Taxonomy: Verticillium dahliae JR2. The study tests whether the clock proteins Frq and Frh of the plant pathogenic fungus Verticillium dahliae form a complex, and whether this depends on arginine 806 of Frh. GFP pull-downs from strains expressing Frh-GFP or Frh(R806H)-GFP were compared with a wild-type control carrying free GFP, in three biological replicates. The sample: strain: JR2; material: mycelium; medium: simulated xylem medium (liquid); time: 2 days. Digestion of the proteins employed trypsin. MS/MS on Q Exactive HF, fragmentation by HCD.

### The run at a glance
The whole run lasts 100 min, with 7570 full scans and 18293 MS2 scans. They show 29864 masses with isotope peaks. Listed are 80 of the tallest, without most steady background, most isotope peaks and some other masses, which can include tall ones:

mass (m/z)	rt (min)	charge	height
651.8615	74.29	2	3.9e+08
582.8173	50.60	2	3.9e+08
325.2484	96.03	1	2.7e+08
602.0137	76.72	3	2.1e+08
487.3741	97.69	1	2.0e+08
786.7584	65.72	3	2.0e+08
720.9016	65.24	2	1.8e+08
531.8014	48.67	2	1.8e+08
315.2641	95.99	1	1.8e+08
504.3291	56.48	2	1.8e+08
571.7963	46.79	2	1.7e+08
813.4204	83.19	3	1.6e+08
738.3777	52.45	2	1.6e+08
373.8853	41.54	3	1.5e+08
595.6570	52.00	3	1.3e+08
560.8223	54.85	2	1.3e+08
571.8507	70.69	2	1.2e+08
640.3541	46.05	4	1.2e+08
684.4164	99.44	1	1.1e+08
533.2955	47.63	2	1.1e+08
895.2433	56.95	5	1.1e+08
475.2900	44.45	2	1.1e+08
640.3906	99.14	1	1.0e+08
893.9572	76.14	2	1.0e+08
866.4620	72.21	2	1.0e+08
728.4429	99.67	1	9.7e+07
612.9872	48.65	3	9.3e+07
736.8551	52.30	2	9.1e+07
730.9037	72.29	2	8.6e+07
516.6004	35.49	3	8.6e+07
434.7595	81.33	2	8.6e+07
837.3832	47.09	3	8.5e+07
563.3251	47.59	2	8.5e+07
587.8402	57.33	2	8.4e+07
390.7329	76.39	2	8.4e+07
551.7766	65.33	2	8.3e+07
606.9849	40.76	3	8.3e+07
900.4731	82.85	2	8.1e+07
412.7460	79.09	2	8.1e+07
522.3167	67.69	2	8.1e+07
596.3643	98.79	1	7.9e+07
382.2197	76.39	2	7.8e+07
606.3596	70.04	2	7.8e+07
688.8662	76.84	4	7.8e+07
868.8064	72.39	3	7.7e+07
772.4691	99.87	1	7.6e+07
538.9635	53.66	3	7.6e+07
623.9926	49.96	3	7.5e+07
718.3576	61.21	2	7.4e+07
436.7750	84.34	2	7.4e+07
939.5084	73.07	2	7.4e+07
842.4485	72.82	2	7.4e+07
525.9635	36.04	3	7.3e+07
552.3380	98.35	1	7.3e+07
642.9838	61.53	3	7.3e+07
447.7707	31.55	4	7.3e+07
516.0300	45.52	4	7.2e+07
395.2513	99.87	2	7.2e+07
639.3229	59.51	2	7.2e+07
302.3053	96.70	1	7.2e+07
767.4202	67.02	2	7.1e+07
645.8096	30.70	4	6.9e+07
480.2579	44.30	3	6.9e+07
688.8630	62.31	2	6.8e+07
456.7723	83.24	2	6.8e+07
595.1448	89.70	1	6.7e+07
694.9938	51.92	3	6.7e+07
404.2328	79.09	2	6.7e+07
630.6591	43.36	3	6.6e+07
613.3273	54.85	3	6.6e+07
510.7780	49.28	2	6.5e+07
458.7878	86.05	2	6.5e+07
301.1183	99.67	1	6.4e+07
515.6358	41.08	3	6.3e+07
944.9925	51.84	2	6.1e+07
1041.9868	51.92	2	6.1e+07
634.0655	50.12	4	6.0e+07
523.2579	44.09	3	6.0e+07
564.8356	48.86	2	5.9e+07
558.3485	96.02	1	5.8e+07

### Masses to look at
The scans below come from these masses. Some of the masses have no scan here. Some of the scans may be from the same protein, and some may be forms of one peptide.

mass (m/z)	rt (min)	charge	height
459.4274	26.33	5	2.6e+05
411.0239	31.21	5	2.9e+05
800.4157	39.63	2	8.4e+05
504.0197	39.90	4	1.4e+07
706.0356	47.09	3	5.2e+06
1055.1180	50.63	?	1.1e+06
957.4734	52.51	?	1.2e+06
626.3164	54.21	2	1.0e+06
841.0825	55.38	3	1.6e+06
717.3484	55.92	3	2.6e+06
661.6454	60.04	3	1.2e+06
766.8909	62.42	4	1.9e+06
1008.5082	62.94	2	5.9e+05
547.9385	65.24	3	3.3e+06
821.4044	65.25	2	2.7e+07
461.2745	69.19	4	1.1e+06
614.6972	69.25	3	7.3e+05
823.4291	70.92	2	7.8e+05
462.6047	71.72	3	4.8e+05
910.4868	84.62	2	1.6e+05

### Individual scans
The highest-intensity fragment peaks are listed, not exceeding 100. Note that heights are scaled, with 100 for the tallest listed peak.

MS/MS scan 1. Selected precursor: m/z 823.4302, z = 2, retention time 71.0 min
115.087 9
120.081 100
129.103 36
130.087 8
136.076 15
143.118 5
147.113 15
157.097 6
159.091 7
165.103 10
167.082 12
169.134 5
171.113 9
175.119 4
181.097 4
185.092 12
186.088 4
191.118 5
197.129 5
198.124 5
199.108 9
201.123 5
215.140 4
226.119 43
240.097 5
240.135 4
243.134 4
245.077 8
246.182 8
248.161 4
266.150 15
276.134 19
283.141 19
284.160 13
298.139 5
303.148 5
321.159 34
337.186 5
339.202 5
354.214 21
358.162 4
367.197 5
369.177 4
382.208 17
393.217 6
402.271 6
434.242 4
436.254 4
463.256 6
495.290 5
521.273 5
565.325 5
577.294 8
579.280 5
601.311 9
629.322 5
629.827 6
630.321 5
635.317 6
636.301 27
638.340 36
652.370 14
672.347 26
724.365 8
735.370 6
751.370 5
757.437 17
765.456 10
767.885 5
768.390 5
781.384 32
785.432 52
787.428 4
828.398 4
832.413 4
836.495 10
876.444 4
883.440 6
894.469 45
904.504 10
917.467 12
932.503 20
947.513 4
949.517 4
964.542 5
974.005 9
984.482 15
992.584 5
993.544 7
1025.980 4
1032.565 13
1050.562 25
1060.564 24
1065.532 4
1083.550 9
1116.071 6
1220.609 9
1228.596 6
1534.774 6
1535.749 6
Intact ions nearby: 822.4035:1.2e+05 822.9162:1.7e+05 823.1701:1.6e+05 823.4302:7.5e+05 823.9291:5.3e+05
Peak labels:
- y1, 147.11
- y2, 248.16
- y5, 463.26
- y6, 577.29
- y7, 724.37
- y8, 781.38
- y9, 894.47
- y10, 993.54
- y11, 1050.56
- y13++, 638.34
- y1-H2O, 129.10
- y1-NH3, 130.09
- y13-NH3++, 629.83
- b2-H2O, 240.10
- b5-NH3, 579.28
- b6-H2O, 635.32
- b6-NH3, 636.30
- b7-NH3, 735.37
- int PQG, 283.14
- int LPQ, 339.20
- int PQGV, 382.21
- int PQGVL, 495.29
- imm. F, 120.08
Peptide: QELPQGVLGFNSGATK
Confidence: 0.99
Not ruled out: none

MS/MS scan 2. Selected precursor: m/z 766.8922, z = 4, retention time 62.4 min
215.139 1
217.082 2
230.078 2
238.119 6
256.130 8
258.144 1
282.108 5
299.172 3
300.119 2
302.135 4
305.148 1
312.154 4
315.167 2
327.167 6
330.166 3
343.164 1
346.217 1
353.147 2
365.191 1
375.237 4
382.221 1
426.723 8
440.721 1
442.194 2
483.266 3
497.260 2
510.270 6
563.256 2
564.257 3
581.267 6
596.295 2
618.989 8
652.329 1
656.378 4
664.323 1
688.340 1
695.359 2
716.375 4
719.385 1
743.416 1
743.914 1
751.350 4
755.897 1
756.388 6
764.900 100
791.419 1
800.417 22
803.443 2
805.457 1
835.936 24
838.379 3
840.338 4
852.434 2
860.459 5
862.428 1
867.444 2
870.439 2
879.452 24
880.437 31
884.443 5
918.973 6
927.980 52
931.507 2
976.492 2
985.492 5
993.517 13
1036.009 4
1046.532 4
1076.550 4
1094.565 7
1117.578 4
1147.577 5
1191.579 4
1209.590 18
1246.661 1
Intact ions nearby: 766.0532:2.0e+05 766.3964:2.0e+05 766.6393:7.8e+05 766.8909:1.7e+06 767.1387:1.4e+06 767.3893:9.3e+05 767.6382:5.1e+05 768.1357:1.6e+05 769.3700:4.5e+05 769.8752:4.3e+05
Peak labels:
- y3, 375.24
- y6, 751.35
- y7, 838.38
- y10, 1147.58
- y13++, 716.38
- y14++, 764.90
- y14+++, 510.27
- y15++, 800.42
- y16++, 835.94
- y17++, 879.45
- y18++, 927.98
- y18+++, 618.99
- y19++, 985.49
- y20++, 1036.01
- b3, 230.08
- b4, 343.16
- b6, 581.27
- b8, 880.44
- b8++, 440.72
- b9, 993.52
- b9++, 497.26
- b10, 1094.57
- b11, 1209.59
- y14-H2O++, 755.90
- y14-NH3++, 756.39
- y15-H2O++, 791.42
- y17-H2O++, 870.44
- y18-H2O++, 918.97
- b6-H2O, 563.26
- b8-H2O, 862.43
- b9-NH3, 976.49
- b10-H2O, 1076.55
- b11-H2O, 1191.58
- b11-H2O++, 596.30
- b13-H2O++, 688.34
- a4, 315.17
- a8, 852.43
- int IT, 215.14
- int TD, 217.08
- int PSA-H2O, 238.12
- int PSA, 256.13
- int DPS-H2O, 282.11
- int DPS, 300.12
- int LTD-H2O, 312.15
- int PSAA, 327.17
- int LTD, 330.17
- int PGAR, 382.22
- b6-H2O M+1, 564.26
Peptide: N(deam)GGITHWILTDPSAAPGARPVLSSC(cam)ESIR picked at isotope +1
Confidence: 0.90
Not ruled out: none

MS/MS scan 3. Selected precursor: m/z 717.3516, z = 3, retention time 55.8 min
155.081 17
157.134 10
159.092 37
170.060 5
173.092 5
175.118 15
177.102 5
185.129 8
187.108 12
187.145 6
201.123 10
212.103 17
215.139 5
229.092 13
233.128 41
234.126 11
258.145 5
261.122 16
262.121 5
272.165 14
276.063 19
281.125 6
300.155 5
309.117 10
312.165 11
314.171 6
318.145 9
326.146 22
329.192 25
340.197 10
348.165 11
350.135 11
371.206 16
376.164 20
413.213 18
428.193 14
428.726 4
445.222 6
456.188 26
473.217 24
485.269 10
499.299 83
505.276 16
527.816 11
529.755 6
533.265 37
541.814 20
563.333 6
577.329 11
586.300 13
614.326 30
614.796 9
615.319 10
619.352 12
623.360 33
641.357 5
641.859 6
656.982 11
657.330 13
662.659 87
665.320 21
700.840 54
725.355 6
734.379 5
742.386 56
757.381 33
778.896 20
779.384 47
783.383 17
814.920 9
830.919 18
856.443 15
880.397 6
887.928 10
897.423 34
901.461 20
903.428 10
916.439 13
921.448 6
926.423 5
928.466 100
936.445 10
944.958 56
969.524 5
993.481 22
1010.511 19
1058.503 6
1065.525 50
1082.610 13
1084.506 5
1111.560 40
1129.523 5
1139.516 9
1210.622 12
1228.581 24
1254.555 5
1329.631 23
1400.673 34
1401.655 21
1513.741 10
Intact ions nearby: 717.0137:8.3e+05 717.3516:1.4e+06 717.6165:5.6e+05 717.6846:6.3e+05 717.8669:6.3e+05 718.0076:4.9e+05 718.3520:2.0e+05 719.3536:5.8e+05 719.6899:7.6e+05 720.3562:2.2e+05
Peak labels:
- y1, 175.12
- y3, 329.19
- y5, 499.30
- y6, 614.33
- y7, 742.39
- y8, 928.47
- y9, 1065.53
- y9++, 533.27
- y10, 1228.58
- y10++, 614.80
- y11, 1329.63
- y11++, 665.32
- y12, 1400.67
- y12++, 700.84
- y13, 1513.74
- y13++, 757.38
- y14++, 830.92
- y15++, 887.93
- y16++, 916.44
- y17++, 944.96
- y18++, 993.48
- y18+++, 662.66
- b2, 261.12
- b3, 318.15
- b9, 921.45
- b10, 1084.51
- y3-NH3, 312.17
- y7-NH3, 725.36
- y17-NH3++, 936.45
- b9-H2O, 903.43
- a2, 233.13
- int PG, 155.08
- int IA-CO, 157.13
- int AT, 173.09
- int IA, 185.13
- int PGG, 212.10
- int GGN, 229.09
- int NF-CO, 234.13
- int NF, 262.12
- int PGGN, 326.15
- int GGNF, 376.16
- int ATYH, 473.22
- int PGGNFI, 586.30
- imm. W, 159.09
Peptide: YPGGNFIATYHWQDGIGPR picked at isotope +1
Confidence: 0.99
Not ruled out: none

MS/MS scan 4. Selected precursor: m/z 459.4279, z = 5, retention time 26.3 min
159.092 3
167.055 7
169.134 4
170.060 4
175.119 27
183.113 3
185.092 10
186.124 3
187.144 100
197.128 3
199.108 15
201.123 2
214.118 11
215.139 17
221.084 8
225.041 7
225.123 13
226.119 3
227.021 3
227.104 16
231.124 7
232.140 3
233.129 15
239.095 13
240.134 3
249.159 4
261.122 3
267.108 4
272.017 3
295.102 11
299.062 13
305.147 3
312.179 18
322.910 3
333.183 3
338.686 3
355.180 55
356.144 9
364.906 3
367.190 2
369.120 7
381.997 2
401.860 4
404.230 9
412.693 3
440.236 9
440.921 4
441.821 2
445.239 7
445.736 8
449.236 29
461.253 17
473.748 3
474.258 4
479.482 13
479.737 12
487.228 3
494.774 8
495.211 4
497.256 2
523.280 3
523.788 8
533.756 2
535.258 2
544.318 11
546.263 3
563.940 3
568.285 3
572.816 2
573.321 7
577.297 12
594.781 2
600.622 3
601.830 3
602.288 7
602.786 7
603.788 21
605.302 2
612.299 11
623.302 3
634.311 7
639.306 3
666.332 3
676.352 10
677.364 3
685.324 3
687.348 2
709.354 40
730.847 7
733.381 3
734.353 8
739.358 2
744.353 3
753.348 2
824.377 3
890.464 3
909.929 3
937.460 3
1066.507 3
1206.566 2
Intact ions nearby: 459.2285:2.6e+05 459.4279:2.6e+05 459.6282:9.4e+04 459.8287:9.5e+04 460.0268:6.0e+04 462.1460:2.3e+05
Peak labels:
- y1, 175.12
- y2, 312.18
- y3, 449.24
- y3++, 225.12
- y4, 612.30
- y5, 709.35
- y5++, 355.18
- y6, 824.38
- y6++, 412.69
- y7, 937.46
- y8, 1066.51
- y8++, 533.76
- y9++, 602.29
- y9+++, 401.86
- y10++, 666.33
- y11++, 730.85
- b2, 215.14
- b2-H2O, 197.13
- b10-NH3++, 605.30
- a2, 187.14
- int PE-CO, 199.11
- int PE, 227.10
- int YP-CO, 233.13
- int YP, 261.12
- int HE, 267.11
- int PEE, 356.14
- y9++ M+1, 602.79
Peptide: TIYPEEVEKHELDPYHHR picked at isotope +1
Confidence: 0.99
Not ruled out: none

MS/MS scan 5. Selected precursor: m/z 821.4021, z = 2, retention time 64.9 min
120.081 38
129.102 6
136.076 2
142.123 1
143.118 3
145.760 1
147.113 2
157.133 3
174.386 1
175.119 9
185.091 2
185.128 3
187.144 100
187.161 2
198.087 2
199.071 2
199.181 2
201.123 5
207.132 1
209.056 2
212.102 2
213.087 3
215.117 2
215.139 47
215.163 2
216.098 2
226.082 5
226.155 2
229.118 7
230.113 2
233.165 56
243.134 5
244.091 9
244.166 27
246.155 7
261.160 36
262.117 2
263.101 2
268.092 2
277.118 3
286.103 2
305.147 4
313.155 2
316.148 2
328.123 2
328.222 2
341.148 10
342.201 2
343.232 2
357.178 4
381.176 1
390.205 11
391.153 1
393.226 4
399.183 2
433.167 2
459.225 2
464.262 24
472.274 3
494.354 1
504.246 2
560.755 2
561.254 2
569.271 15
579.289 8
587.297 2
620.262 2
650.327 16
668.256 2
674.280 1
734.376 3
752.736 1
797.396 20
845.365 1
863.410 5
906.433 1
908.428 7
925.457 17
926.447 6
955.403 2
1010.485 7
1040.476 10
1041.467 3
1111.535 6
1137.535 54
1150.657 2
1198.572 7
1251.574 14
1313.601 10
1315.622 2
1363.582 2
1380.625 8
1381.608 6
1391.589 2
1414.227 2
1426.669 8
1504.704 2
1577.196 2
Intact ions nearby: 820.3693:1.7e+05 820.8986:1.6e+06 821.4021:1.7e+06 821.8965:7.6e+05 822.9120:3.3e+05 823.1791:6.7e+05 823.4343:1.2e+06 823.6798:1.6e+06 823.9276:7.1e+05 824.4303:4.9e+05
Peak labels:
- y1, 147.11
- y2, 244.17
- y3, 343.23
- y4, 472.27
- y5, 587.30
- y6, 734.38
- y7, 863.41
- y8, 1010.49
- y9, 1111.54
- y10, 1198.57
- y11, 1313.60
- y12, 1426.67
- b2, 215.14
- b3, 328.22
- y1-H2O, 129.10
- y2-H2O, 226.16
- a2, 187.14
- int IDS, 316.15
- int IID, 342.20
- imm. F, 120.08
Peptide: TIIDSTFEFDEVPK picked at isotope +1
Confidence: 0.99
Not ruled out: none

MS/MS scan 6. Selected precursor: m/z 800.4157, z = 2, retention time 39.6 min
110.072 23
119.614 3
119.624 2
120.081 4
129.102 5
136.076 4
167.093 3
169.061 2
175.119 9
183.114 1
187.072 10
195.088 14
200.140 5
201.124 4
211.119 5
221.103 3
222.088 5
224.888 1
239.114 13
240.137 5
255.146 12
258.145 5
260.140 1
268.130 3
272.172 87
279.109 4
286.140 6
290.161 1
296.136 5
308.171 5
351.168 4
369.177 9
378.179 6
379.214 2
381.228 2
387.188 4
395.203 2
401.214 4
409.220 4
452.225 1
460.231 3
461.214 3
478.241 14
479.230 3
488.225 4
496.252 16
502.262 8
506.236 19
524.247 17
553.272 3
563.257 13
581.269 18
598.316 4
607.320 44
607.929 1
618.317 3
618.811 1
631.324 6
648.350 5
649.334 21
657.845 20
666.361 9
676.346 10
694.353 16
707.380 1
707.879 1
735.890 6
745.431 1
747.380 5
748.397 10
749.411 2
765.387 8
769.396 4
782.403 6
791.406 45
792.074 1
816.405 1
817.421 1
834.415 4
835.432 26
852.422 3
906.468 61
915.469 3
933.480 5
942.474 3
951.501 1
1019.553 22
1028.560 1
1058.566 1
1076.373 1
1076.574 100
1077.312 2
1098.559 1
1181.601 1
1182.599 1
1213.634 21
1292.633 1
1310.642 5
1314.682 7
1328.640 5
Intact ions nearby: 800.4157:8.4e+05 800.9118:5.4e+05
Peak labels:
- y1, 175.12
- y2, 272.17
- y3, 401.21
- y4, 502.26
- y5, 649.33
- y6, 748.40
- y7, 835.43
- y8, 906.47
- y9, 1019.55
- y10, 1076.57
- y11, 1213.63
- y11++, 607.32
- y12, 1314.68
- y12++, 657.85
- y13++, 707.38
- y14++, 735.89
- b2, 187.07
- b3, 286.14
- b4, 387.19
- b5, 524.25
- b6, 581.27
- b7, 694.35
- b8, 765.39
- b9, 852.42
- b11, 1098.56
- b13, 1328.64
- y2-NH3, 255.15
- y5-H2O, 631.32
- y7-H2O, 817.42
- y10-H2O, 1058.57
- y11-H2O++, 598.32
- b2-H2O, 169.06
- b3-H2O, 268.13
- b4-H2O, 369.18
- b5-H2O, 506.24
- b6-H2O, 563.26
- b7-H2O, 676.35
- b8-H2O, 747.38
- b9-H2O, 834.42
- b10-H2O, 933.48
- b12-H2O, 1181.60
- b13-H2O, 1310.64
- a3, 258.15
- a5, 496.25
- a6, 553.27
- a7, 666.36
- precursor-H2O++, 791.41
- int HG-CO, 167.09
- int VT-H2O, 183.11
- int HG, 195.09
- int VT, 201.12
- int TH-CO, 211.12
- int TH-H2O, 221.10
- int TH, 239.11
- int THG, 296.14
- int HGI, 308.17
- int GVTH, 395.20
- int THGI, 409.22
- imm. H, 110.07
- imm. F, 120.08
- y13++ M+1, 707.88
- b12-H2O M+1, 1182.60
Peptide: EGVTHGIASVFTEPR
Confidence: 0.99
Not ruled out: none

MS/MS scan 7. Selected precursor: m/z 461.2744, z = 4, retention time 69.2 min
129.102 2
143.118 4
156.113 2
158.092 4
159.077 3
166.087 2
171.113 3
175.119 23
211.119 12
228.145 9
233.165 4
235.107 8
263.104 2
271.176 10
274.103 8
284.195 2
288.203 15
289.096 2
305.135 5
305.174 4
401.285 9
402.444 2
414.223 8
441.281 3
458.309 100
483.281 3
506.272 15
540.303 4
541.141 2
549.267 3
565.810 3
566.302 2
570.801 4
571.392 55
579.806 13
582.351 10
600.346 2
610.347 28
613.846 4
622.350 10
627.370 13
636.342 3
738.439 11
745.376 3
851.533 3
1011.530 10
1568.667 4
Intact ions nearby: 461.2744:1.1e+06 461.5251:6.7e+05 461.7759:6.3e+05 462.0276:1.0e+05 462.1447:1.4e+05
Peak labels:
- y1, 175.12
- y2, 288.20
- y3, 401.29
- y4, 458.31
- y5, 571.39
- b2, 228.15
- b3, 414.22
- b5, 610.35
- b6, 738.44
- b9, 1011.53
- b9++, 506.27
- b10++, 579.81
- b11++, 636.34
- y1-NH3, 158.09
- y2-NH3, 271.18
- y4-NH3, 441.28
- b2-NH3, 211.12
- b10-H2O++, 570.80
- a5, 582.35
- int LG-CO, 143.12
- int SA, 159.08
- int LG, 171.11
- int DF-CO, 235.11
- int DF, 263.10
- int SAD, 274.10
- int LLG, 284.20
Peptide: ARWPVKSADFLLGLLR
Confidence: 0.99
Not ruled out: none

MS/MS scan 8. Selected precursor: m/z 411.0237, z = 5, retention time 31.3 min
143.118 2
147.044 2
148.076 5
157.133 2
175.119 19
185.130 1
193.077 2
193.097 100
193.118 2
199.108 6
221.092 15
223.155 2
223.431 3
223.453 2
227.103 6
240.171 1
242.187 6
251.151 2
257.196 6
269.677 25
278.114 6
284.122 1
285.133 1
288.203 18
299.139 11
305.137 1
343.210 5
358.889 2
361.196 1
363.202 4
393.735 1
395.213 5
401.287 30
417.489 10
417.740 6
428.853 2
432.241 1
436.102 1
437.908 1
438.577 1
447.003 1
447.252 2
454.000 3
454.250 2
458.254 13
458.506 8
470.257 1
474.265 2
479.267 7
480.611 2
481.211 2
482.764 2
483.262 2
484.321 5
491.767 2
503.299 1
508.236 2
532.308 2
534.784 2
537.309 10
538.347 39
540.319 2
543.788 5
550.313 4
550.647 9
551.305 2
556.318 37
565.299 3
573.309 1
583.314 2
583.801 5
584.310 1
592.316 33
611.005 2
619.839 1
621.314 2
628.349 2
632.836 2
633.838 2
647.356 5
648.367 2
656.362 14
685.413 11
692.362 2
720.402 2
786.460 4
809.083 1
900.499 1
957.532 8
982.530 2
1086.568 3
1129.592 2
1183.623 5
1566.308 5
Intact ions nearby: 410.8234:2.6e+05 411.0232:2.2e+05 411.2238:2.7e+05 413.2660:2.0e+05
Peak labels:
- y1, 175.12
- y2, 288.20
- y3, 401.29
- y4, 538.35
- y4++, 269.68
- y5, 685.41
- y5++, 343.21
- y6, 786.46
- y6++, 393.74
- y7, 900.50
- y8, 957.53
- y8++, 479.27
- y9, 1086.57
- y9++, 543.79
- y10, 1183.62
- y10++, 592.32
- y10+++, 395.21
- y11++, 656.36
- y11+++, 437.91
- y12+++, 480.61
- y14+++, 537.31
- y15+++, 556.32
- b2, 221.09
- b9++, 482.76
- y8-H2O++, 470.26
- y9-H2O++, 534.78
- y10-H2O++, 583.31
- y10-NH3++, 583.80
- y11-H2O++, 647.36
- a2, 193.10
- int PE-CO, 199.11
- int HI-CO, 223.16
- int PE, 227.10
- int LK, 242.19
- int HI, 251.15
- int KK, 257.20
- int YGG, 278.11
- int PEG, 284.12
- int FH, 285.13
- b9++ M+1, 483.26
Peptide: GYYGGLKKPEGNTFHILR picked at isotope +1
Confidence: 0.99
Not ruled out: none

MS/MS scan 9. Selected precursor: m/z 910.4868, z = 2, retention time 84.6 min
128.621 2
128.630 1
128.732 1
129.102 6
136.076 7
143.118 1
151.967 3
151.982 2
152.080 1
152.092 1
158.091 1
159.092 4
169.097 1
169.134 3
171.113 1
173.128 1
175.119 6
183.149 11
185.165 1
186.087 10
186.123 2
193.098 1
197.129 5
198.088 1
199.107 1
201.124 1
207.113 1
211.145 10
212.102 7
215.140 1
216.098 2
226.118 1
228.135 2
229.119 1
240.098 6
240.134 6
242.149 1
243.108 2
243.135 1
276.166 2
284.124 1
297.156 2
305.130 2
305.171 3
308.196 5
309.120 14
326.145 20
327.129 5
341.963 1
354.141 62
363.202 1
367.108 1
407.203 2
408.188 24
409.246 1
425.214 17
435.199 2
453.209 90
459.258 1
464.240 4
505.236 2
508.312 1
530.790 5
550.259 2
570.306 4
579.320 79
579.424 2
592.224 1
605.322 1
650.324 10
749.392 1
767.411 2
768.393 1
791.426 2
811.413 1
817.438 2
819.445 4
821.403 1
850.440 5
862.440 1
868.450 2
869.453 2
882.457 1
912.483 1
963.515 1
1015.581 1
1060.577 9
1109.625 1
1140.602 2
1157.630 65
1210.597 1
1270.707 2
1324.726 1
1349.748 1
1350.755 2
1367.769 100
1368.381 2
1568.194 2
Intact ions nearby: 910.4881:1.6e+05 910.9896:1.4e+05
Peak labels:
- y1, 175.12
- y2, 276.17
- y3, 363.20
- y4, 464.24
- y5, 650.32
- y6, 749.39
- y7, 850.44
- y8, 963.52
- y9, 1060.58
- y9++, 530.79
- y10, 1157.63
- y10++, 579.32
- y11, 1270.71
- y12, 1367.77
- b3, 240.10
- b4, 354.14
- b5, 453.21
- b6, 550.26
- y1-NH3, 158.09
- y10-NH3, 1140.60
- y10-H2O++, 570.31
- y12-H2O, 1349.75
- y12-NH3, 1350.76
- b5-H2O, 435.20
- a3, 212.10
- a4, 326.15
- a5, 425.21
- int VP-CO, 169.13
- int TV-CO, 173.13
- int PL-CO, 183.15
- int AN, 186.09
- int VP, 197.13
- int TV, 201.12
- int PL, 211.15
- int LT, 215.14
- int GAN, 243.11
- int PLP, 308.20
- int PPLT, 409.25
- int PPLTV, 508.31
- imm. W, 159.09
Peptide: (pyro)-QGANVPLPPLTVWTSTR
Confidence: 0.99
Not ruled out: none

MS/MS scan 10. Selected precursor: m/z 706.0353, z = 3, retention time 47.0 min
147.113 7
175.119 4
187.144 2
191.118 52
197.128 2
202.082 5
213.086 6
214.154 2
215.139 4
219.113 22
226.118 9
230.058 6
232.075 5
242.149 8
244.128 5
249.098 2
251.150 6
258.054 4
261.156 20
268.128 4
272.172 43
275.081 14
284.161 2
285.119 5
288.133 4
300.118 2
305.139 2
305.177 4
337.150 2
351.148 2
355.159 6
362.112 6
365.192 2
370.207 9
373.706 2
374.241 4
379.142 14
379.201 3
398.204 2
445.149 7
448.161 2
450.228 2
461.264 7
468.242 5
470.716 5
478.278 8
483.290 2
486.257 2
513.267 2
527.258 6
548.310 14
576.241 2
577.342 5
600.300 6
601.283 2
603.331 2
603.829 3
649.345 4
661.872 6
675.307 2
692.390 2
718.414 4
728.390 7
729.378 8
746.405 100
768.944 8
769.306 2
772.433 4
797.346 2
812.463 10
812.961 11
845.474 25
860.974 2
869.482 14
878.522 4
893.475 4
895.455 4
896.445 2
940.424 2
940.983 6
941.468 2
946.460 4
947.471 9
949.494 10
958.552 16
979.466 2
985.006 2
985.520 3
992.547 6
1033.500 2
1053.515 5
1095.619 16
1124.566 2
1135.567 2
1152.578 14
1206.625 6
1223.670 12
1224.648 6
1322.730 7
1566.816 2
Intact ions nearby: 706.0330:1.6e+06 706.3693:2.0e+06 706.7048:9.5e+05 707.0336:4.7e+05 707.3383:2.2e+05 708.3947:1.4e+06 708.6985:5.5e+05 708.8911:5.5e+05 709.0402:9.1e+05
Peak labels:
- y1, 147.11
- y2, 261.16
- y3, 374.24
- y4, 461.26
- y5, 548.31
- y6, 649.35
- y7, 746.41
- y7++, 373.71
- y8, 845.47
- y9, 958.55
- y10, 1095.62
- y11, 1223.67
- y12, 1322.73
- y12++, 661.87
- y13++, 718.41
- y14++, 768.94
- y15++, 812.46
- y16++, 869.48
- y17++, 949.49
- y18++, 985.01
- b2, 219.11
- b3, 379.14
- y2-NH3, 244.13
- y7-H2O, 728.39
- y7-NH3, 729.38
- y7-NH3++, 365.19
- y11-NH3, 1206.63
- y11-H2O++, 603.33
- y11-NH3++, 603.83
- y16-NH3++, 860.97
- y17-NH3++, 940.98
- a2, 191.12
- a3, 351.15
- int TI-CO, 187.14
- int VP, 197.13
- int NS, 202.08
- int TI, 215.14
- int AC(cam), 232.08
- int HL, 251.15
- int C(cam)N, 275.08
- int C(cam)NS, 362.11
- int IVQH, 478.28
- int PTSSL, 486.26
- int PTSSLN, 600.30
- y15++ M+1, 812.96
Peptide: FAC(cam)NSTIVQHLVPTSSLNK
Confidence: 0.99
Not ruled out: none

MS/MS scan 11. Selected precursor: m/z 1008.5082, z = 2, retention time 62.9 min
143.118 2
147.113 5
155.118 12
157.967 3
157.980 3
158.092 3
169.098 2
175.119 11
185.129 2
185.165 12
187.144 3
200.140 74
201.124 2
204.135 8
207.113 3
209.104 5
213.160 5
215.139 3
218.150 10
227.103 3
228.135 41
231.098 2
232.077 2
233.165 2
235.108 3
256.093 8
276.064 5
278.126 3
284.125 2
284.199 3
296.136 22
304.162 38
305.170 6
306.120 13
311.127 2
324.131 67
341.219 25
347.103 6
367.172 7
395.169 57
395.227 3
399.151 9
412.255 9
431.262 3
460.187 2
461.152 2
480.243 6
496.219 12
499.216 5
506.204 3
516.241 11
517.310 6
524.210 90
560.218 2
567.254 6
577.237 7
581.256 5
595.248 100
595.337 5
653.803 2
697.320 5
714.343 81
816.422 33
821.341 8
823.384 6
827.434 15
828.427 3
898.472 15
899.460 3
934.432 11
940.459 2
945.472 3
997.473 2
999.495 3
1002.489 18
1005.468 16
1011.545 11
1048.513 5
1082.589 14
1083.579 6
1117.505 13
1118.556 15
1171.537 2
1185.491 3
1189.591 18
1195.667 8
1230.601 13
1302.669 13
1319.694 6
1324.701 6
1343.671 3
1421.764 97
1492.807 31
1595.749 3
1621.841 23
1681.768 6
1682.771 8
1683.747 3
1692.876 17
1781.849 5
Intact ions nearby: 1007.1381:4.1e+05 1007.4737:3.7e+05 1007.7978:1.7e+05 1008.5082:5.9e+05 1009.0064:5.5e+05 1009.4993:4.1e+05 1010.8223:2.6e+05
Peak labels:
- y1, 175.12
- y2, 304.16
- y4, 516.24
- y6, 714.34
- y7, 827.43
- y8, 898.47
- y9, 1011.55
- y10, 1082.59
- y11, 1195.67
- y12, 1324.70
- y13, 1421.76
- y14, 1492.81
- y15, 1621.84
- y16, 1692.88
- b3, 324.13
- b4, 395.17
- b5, 524.21
- b6, 595.25
- b8, 821.34
- b9, 934.43
- b10, 1005.47
- b11, 1118.56
- b12, 1189.59
- b13, 1302.67
- y1-NH3, 158.09
- y4-NH3, 499.22
- y6-NH3, 697.32
- b3-H2O, 306.12
- b5-H2O, 506.20
- b6-H2O, 577.24
- a3, 296.14
- a4, 367.17
- a5, 496.22
- a6, 567.25
- precursor-H2O++, 999.50
- int AP, 169.10
- int LA, 185.13
- int HA, 209.10
- int PE, 227.10
Peptide: (ac)-GSHAEAPELALAIPTPDER
Confidence: 0.99
Not ruled out: none

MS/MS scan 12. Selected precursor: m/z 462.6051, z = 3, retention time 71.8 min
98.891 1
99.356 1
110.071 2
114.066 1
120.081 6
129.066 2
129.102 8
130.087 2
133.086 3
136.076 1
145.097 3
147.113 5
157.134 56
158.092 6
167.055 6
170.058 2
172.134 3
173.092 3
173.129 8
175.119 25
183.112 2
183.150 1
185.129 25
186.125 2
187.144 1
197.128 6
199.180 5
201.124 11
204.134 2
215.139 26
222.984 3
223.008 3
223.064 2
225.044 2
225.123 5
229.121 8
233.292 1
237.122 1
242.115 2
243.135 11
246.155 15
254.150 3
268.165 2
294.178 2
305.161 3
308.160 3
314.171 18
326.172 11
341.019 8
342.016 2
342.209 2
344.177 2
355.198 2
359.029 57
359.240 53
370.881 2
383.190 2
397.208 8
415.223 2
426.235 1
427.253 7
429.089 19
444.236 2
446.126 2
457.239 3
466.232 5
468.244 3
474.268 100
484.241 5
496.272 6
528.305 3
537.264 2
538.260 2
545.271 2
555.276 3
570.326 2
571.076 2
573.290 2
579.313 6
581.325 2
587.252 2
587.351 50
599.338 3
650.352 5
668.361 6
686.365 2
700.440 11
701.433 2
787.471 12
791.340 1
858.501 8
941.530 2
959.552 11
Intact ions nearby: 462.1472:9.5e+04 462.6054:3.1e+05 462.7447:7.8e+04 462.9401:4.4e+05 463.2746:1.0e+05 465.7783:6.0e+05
Peak labels:
- y1, 175.12
- y2, 246.16
- y3, 359.24
- y4, 474.27
- y5, 587.35
- y5++, 294.18
- y6, 700.44
- y7, 787.47
- y8, 858.50
- y9, 959.55
- b2, 185.13
- b3, 314.17
- b4, 427.25
- b5, 528.31
- b6, 599.34
- b7, 686.37
- y1-NH3, 158.09
- y3-NH3, 342.21
- y4-NH3, 457.24
- y4-NH3++, 229.12
- y5-NH3, 570.33
- y9-H2O, 941.53
- b6-H2O, 581.33
- b7-H2O, 668.36
- a2, 157.13
- int TA-CO, 145.10
- int TA, 173.09
- int SL-CO, 173.13
- int SL-H2O, 183.11
- int IT-CO, 187.14
- int IT-H2O, 197.13
- int SL, 201.12
- int IT, 215.14
- int IE-H2O, 225.12
- int IE, 243.14
Peptide: AIEITASLIDLAR
Confidence: 0.99
Not ruled out: none

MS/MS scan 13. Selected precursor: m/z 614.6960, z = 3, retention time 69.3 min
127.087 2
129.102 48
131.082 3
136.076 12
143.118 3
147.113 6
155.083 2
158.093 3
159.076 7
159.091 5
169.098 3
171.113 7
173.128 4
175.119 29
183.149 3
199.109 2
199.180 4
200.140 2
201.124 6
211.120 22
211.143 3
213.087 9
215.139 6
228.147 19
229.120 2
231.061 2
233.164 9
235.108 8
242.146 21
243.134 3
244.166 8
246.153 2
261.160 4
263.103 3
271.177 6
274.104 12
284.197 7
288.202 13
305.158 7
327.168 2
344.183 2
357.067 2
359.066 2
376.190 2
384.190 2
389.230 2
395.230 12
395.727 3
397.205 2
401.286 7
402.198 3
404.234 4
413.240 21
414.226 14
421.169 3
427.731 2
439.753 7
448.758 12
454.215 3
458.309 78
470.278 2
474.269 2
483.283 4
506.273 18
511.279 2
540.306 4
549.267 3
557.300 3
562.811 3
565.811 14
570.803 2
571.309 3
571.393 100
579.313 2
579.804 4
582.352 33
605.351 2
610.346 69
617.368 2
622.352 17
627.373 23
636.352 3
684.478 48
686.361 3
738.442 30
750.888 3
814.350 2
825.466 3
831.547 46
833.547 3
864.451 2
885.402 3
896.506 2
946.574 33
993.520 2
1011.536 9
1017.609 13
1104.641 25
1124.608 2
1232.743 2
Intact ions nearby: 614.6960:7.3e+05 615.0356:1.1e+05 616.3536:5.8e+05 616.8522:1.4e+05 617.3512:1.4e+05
The same neutral mass as scan 7, in a different charge state and at about the same time. Shared peaks include that scan's b9++, b10++, b11++, y1, y2, y3, y4 and y5.
Peak labels:
- y1, 175.12
- y2, 288.20
- y3, 401.29
- y4, 458.31
- y5, 571.39
- y6, 684.48
- y7, 831.55
- y8, 946.57
- y9, 1017.61
- y10, 1104.64
- y11, 1232.74
- b2, 228.15
- b3, 414.23
- b4, 511.28
- b5, 610.35
- b6, 738.44
- b7, 825.47
- b7++, 413.24
- b8, 896.51
- b8++, 448.76
- b9, 1011.54
- b9++, 506.27
- b10++, 579.80
- b11++, 636.35
- y1-NH3, 158.09
- y2-NH3, 271.18
- b2-NH3, 211.12
- b7-H2O++, 404.23
- b8-H2O++, 439.75
- b9-H2O, 993.52
- b10-H2O++, 570.80
- a4, 483.28
- a5, 582.35
- int SA-CO, 131.08
- int LG-CO, 143.12
- int SA, 159.08
- int LG, 171.11
- int FL-CO, 233.16
- int DF-CO, 235.11
- int FL, 261.16
- int DF, 263.10
- int SAD, 274.10
- int LLG, 284.20
- int DFL, 376.19
- int KSAD, 402.20
- int SADF, 421.17
- imm. W, 159.09
Peptide: ARWPVKSADFLLGLLR
Confidence: 0.99
Not ruled out: none

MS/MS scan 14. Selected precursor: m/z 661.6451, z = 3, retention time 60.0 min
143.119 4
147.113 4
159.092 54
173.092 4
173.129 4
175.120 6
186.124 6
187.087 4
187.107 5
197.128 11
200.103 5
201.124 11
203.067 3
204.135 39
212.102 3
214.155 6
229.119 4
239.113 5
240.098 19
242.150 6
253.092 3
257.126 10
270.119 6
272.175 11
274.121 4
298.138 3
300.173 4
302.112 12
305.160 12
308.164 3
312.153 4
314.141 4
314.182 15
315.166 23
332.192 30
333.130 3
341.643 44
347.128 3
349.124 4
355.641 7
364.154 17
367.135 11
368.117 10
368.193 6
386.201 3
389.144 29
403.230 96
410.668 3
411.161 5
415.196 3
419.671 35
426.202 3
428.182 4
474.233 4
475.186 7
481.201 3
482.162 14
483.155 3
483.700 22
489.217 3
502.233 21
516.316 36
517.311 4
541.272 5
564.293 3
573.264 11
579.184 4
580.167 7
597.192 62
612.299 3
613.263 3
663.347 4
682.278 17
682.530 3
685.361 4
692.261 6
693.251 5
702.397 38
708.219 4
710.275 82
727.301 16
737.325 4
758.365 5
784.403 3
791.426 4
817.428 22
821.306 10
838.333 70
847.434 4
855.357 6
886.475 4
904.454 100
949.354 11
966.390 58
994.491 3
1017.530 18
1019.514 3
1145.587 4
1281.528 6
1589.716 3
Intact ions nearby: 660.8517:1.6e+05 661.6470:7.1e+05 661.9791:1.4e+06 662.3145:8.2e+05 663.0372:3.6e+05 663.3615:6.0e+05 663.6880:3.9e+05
Peak labels:
- y1, 147.11
- y2, 204.14
- y3, 332.19
- y4, 403.23
- y5, 516.32
- y6, 702.40
- y7, 817.43
- y8, 904.45
- y9, 1017.53
- y10, 1145.59
- b3, 367.14
- b4, 482.16
- b5, 597.19
- b6, 710.28
- b6++, 355.64
- b7, 838.33
- b7++, 419.67
- b8, 966.39
- b8++, 483.70
- b11, 1281.53
- y2-H2O, 186.12
- y2-NH3, 187.11
- y3-H2O, 314.18
- y3-NH3, 315.17
- y4-NH3, 386.20
- y6-NH3, 685.36
- y10-H2O++, 564.29
- b3-H2O, 349.12
- b5-H2O, 579.18
- b5-NH3, 580.17
- b6-H2O, 692.26
- b6-NH3, 693.25
- b6-NH3++, 347.13
- b7-NH3, 821.31
- b7-H2O++, 410.67
- b7-NH3++, 411.16
- b8-NH3, 949.35
- b8-NH3++, 475.19
- a6, 682.28
- int IS-CO, 173.13
- int AQ, 200.10
- int IS, 201.12
- int SD, 203.07
- int LQ-CO, 214.16
- int DL, 229.12
- int LQ, 242.15
- int DH, 253.09
- int QQ, 257.13
- int WI-CO, 272.18
- int DW-CO, 274.12
- int WI, 300.17
- int DW, 302.11
- int SDW, 389.14
- int DWI, 415.20
- int HDDL, 481.20
- int ISDW, 502.23
- imm. W, 159.09
Peptide: NDHDDLQQISDWIAQGK
Confidence: 0.99
Not ruled out: none

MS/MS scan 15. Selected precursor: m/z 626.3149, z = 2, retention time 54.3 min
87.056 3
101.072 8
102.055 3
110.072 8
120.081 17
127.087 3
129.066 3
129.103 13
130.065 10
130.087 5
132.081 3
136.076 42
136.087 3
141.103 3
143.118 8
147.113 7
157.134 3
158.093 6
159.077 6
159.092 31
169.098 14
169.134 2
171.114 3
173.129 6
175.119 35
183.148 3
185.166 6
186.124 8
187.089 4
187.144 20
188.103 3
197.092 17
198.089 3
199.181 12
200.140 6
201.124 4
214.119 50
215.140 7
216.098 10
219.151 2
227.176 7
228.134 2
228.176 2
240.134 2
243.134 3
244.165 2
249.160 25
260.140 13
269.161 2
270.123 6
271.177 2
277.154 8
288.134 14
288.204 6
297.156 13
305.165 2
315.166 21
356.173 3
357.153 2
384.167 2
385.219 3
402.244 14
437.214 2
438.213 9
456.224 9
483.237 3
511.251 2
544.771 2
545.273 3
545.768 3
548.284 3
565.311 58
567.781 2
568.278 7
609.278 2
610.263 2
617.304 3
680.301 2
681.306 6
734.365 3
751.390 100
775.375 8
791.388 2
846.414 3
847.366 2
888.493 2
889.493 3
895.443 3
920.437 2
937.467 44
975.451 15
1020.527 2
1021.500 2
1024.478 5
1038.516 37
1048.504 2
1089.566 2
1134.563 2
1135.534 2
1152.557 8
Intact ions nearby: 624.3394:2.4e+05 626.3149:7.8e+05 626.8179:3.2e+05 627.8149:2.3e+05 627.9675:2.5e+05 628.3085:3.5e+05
Peak labels:
- y1, 175.12
- y2, 288.20
- y3, 402.24
- y4, 565.31
- y5, 751.39
- y6, 937.47
- y7, 1038.52
- y8, 1152.56
- b2, 214.12
- b3, 315.17
- y1-NH3, 158.09
- y2-NH3, 271.18
- y3-NH3, 385.22
- y4-NH3, 548.28
- y5-NH3, 734.37
- y6-NH3, 920.44
- y7-NH3++, 511.25
- y8-NH3, 1135.53
- y8-H2O++, 567.78
- b2-NH3, 197.09
- b3-H2O, 297.16
- b4-H2O, 483.24
- a2, 186.12
- int NT-CO, 188.10
- int NT-H2O, 198.09
- int NI-CO, 200.14
- int NT, 216.10
- int NI, 228.13
- int TW-CO, 260.14
- int TW-H2O, 270.12
- int TW, 288.13
- imm. N, 87.06
- imm. Y, 136.08
- imm. W, 159.09
Peptide: VNTWWYNIR
Confidence: 0.99
Not ruled out: none

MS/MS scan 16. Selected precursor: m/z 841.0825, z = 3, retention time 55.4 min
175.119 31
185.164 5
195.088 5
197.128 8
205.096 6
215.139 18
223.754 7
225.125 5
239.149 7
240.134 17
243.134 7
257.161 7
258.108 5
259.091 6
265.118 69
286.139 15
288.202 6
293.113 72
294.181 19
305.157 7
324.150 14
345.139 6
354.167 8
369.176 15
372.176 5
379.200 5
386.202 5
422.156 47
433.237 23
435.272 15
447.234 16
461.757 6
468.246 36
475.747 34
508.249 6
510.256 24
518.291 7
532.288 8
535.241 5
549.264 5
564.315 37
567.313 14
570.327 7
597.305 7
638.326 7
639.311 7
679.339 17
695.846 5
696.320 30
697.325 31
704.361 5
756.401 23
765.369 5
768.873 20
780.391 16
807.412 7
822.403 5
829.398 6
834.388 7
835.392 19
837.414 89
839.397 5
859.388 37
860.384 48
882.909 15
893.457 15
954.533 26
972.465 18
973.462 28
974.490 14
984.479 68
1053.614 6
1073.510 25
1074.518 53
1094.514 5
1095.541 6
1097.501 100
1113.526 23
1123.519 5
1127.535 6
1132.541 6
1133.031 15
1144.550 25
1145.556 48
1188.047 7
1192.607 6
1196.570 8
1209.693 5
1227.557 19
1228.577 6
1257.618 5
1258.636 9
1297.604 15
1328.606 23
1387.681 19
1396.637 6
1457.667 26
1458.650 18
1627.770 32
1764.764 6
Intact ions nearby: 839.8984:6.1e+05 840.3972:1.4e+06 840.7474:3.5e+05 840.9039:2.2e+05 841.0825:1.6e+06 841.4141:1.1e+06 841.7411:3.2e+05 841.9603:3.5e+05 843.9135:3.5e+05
Peak labels:
- y1, 175.12
- y2, 288.20
- y3, 435.27
- y4, 564.32
- y5, 679.34
- y6, 780.39
- y7, 837.41
- y8, 984.48
- y9, 1113.53
- y10, 1227.56
- y11, 1328.61
- y12, 1457.67
- y14, 1627.77
- y15++, 882.91
- y19++, 1132.54
- y20++, 1196.57
- b2, 257.16
- b3, 386.20
- b5, 570.33
- b6, 756.40
- b7, 893.46
- b7++, 447.23
- b8++, 475.75
- b9++, 532.29
- b10, 1192.61
- b12++, 704.36
- b13++, 768.87
- y19-H2O++, 1123.52
- y20-NH3++, 1188.05
- b2-H2O, 239.15
- b2-NH3, 240.13
- b3-NH3, 369.18
- b11-H2O++, 638.33
- b12-NH3++, 695.85
- int ETN, 345.14
Peptide: KQELAWHGIETNEFGTDEFLR picked at isotope +1
Confidence: 0.99
Not ruled out: none

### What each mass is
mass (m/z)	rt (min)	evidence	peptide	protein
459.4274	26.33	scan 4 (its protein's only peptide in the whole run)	TIYPEEVEKHELDPYHHR picked at isotope +1	Uncharacterized protein (A0A366NN00) (rests on one peptide)
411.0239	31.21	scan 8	GYYGGLKKPEGNTFHILR picked at isotope +1	LYC1 C-terminal domain-containing protein (A0A444RQU0)
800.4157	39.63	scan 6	EGVTHGIASVFTEPR	LYC1 C-terminal domain-containing protein (A0A444RQU0)
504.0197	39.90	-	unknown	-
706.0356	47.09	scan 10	FAC(cam)NSTIVQHLVPTSSLNK	Tctex-1 family protein (A0A2J8BXW4)
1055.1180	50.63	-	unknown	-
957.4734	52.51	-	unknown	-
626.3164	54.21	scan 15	VNTWWYNIR	Glucan 1,3-beta-glucosidase (A0A444RSJ0)
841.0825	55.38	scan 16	KQELAWHGIETNEFGTDEFLR picked at isotope +1	non-reducing end alpha-L-arabinofuranosidase (A0A2J8BUM0)
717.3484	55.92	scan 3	YPGGNFIATYHWQDGIGPR picked at isotope +1	non-reducing end alpha-L-arabinofuranosidase (A0A2J8BUM0)
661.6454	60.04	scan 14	NDHDDLQQISDWIAQGK	Enoyl reductase (ER) domain-containing protein (A0A2J8BW76)
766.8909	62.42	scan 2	N(deam)GGITHWILTDPSAAPGARPVLSSC(cam)ESIR picked at isotope +1	LYC1 C-terminal domain-containing protein (A0A444RQU0)
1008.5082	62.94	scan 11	(ac)-GSHAEAPELALAIPTPDER	LYC1 C-terminal domain-containing protein (A0A444RQU0)
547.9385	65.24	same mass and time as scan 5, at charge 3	TIIDSTFEFDEVPK picked at isotope +1	Enoyl reductase (ER) domain-containing protein (A0A2J8BW76)
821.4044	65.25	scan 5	TIIDSTFEFDEVPK picked at isotope +1	Enoyl reductase (ER) domain-containing protein (A0A2J8BW76)
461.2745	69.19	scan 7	ARWPVKSADFLLGLLR	Large ribosomal subunit protein uL22 (A0A444S6A3)
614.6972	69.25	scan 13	ARWPVKSADFLLGLLR	Large ribosomal subunit protein uL22 (A0A444S6A3)
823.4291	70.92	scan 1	QELPQGVLGFNSGATK	Glucan 1,3-beta-glucosidase (A0A444RSJ0)
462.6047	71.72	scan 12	AIEITASLIDLAR	non-reducing end alpha-L-arabinofuranosidase (A0A2J8BUM0)
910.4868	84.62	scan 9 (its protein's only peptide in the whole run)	(pyro)-QGANVPLPPLTVWTSTR	Uncharacterized protein (A0A366NN00) (rests on one peptide)

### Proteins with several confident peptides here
- Scans 1 and 15: 2 peptides of Glucan 1,3-beta-glucosidase (VDGE_07185, A0A444RSJ0). These scans cover residues 19-34 and 282-290 of its 357 residues.
- Scans 2, 6, 8 and 11: 4 peptides of LYC1 C-terminal domain-containing protein (VDGE_00792, A0A444RQU0). These scans cover residues 2-20, 55-83, 97-111 and 295-312 of its 401 residues.
- Scans 3, 12 and 16: 3 peptides of non-reducing end alpha-L-arabinofuranosidase (BJF96_g8232, A0A2J8BUM0). These scans cover residues 77-95, 101-121 and 280-292 of its 505 residues.
- Scans 4 and 9: 2 peptides of Uncharacterized protein (VDGE_08441, A0A366NN00). These scans cover residues 350-366 and 407-424 of its 572 residues.
- Scans 5 and 14: 2 peptides of Enoyl reductase (ER) domain-containing protein (BJF96_g7692, A0A2J8BW76). These scans cover residues 287-303 and 306-319 of its 344 residues.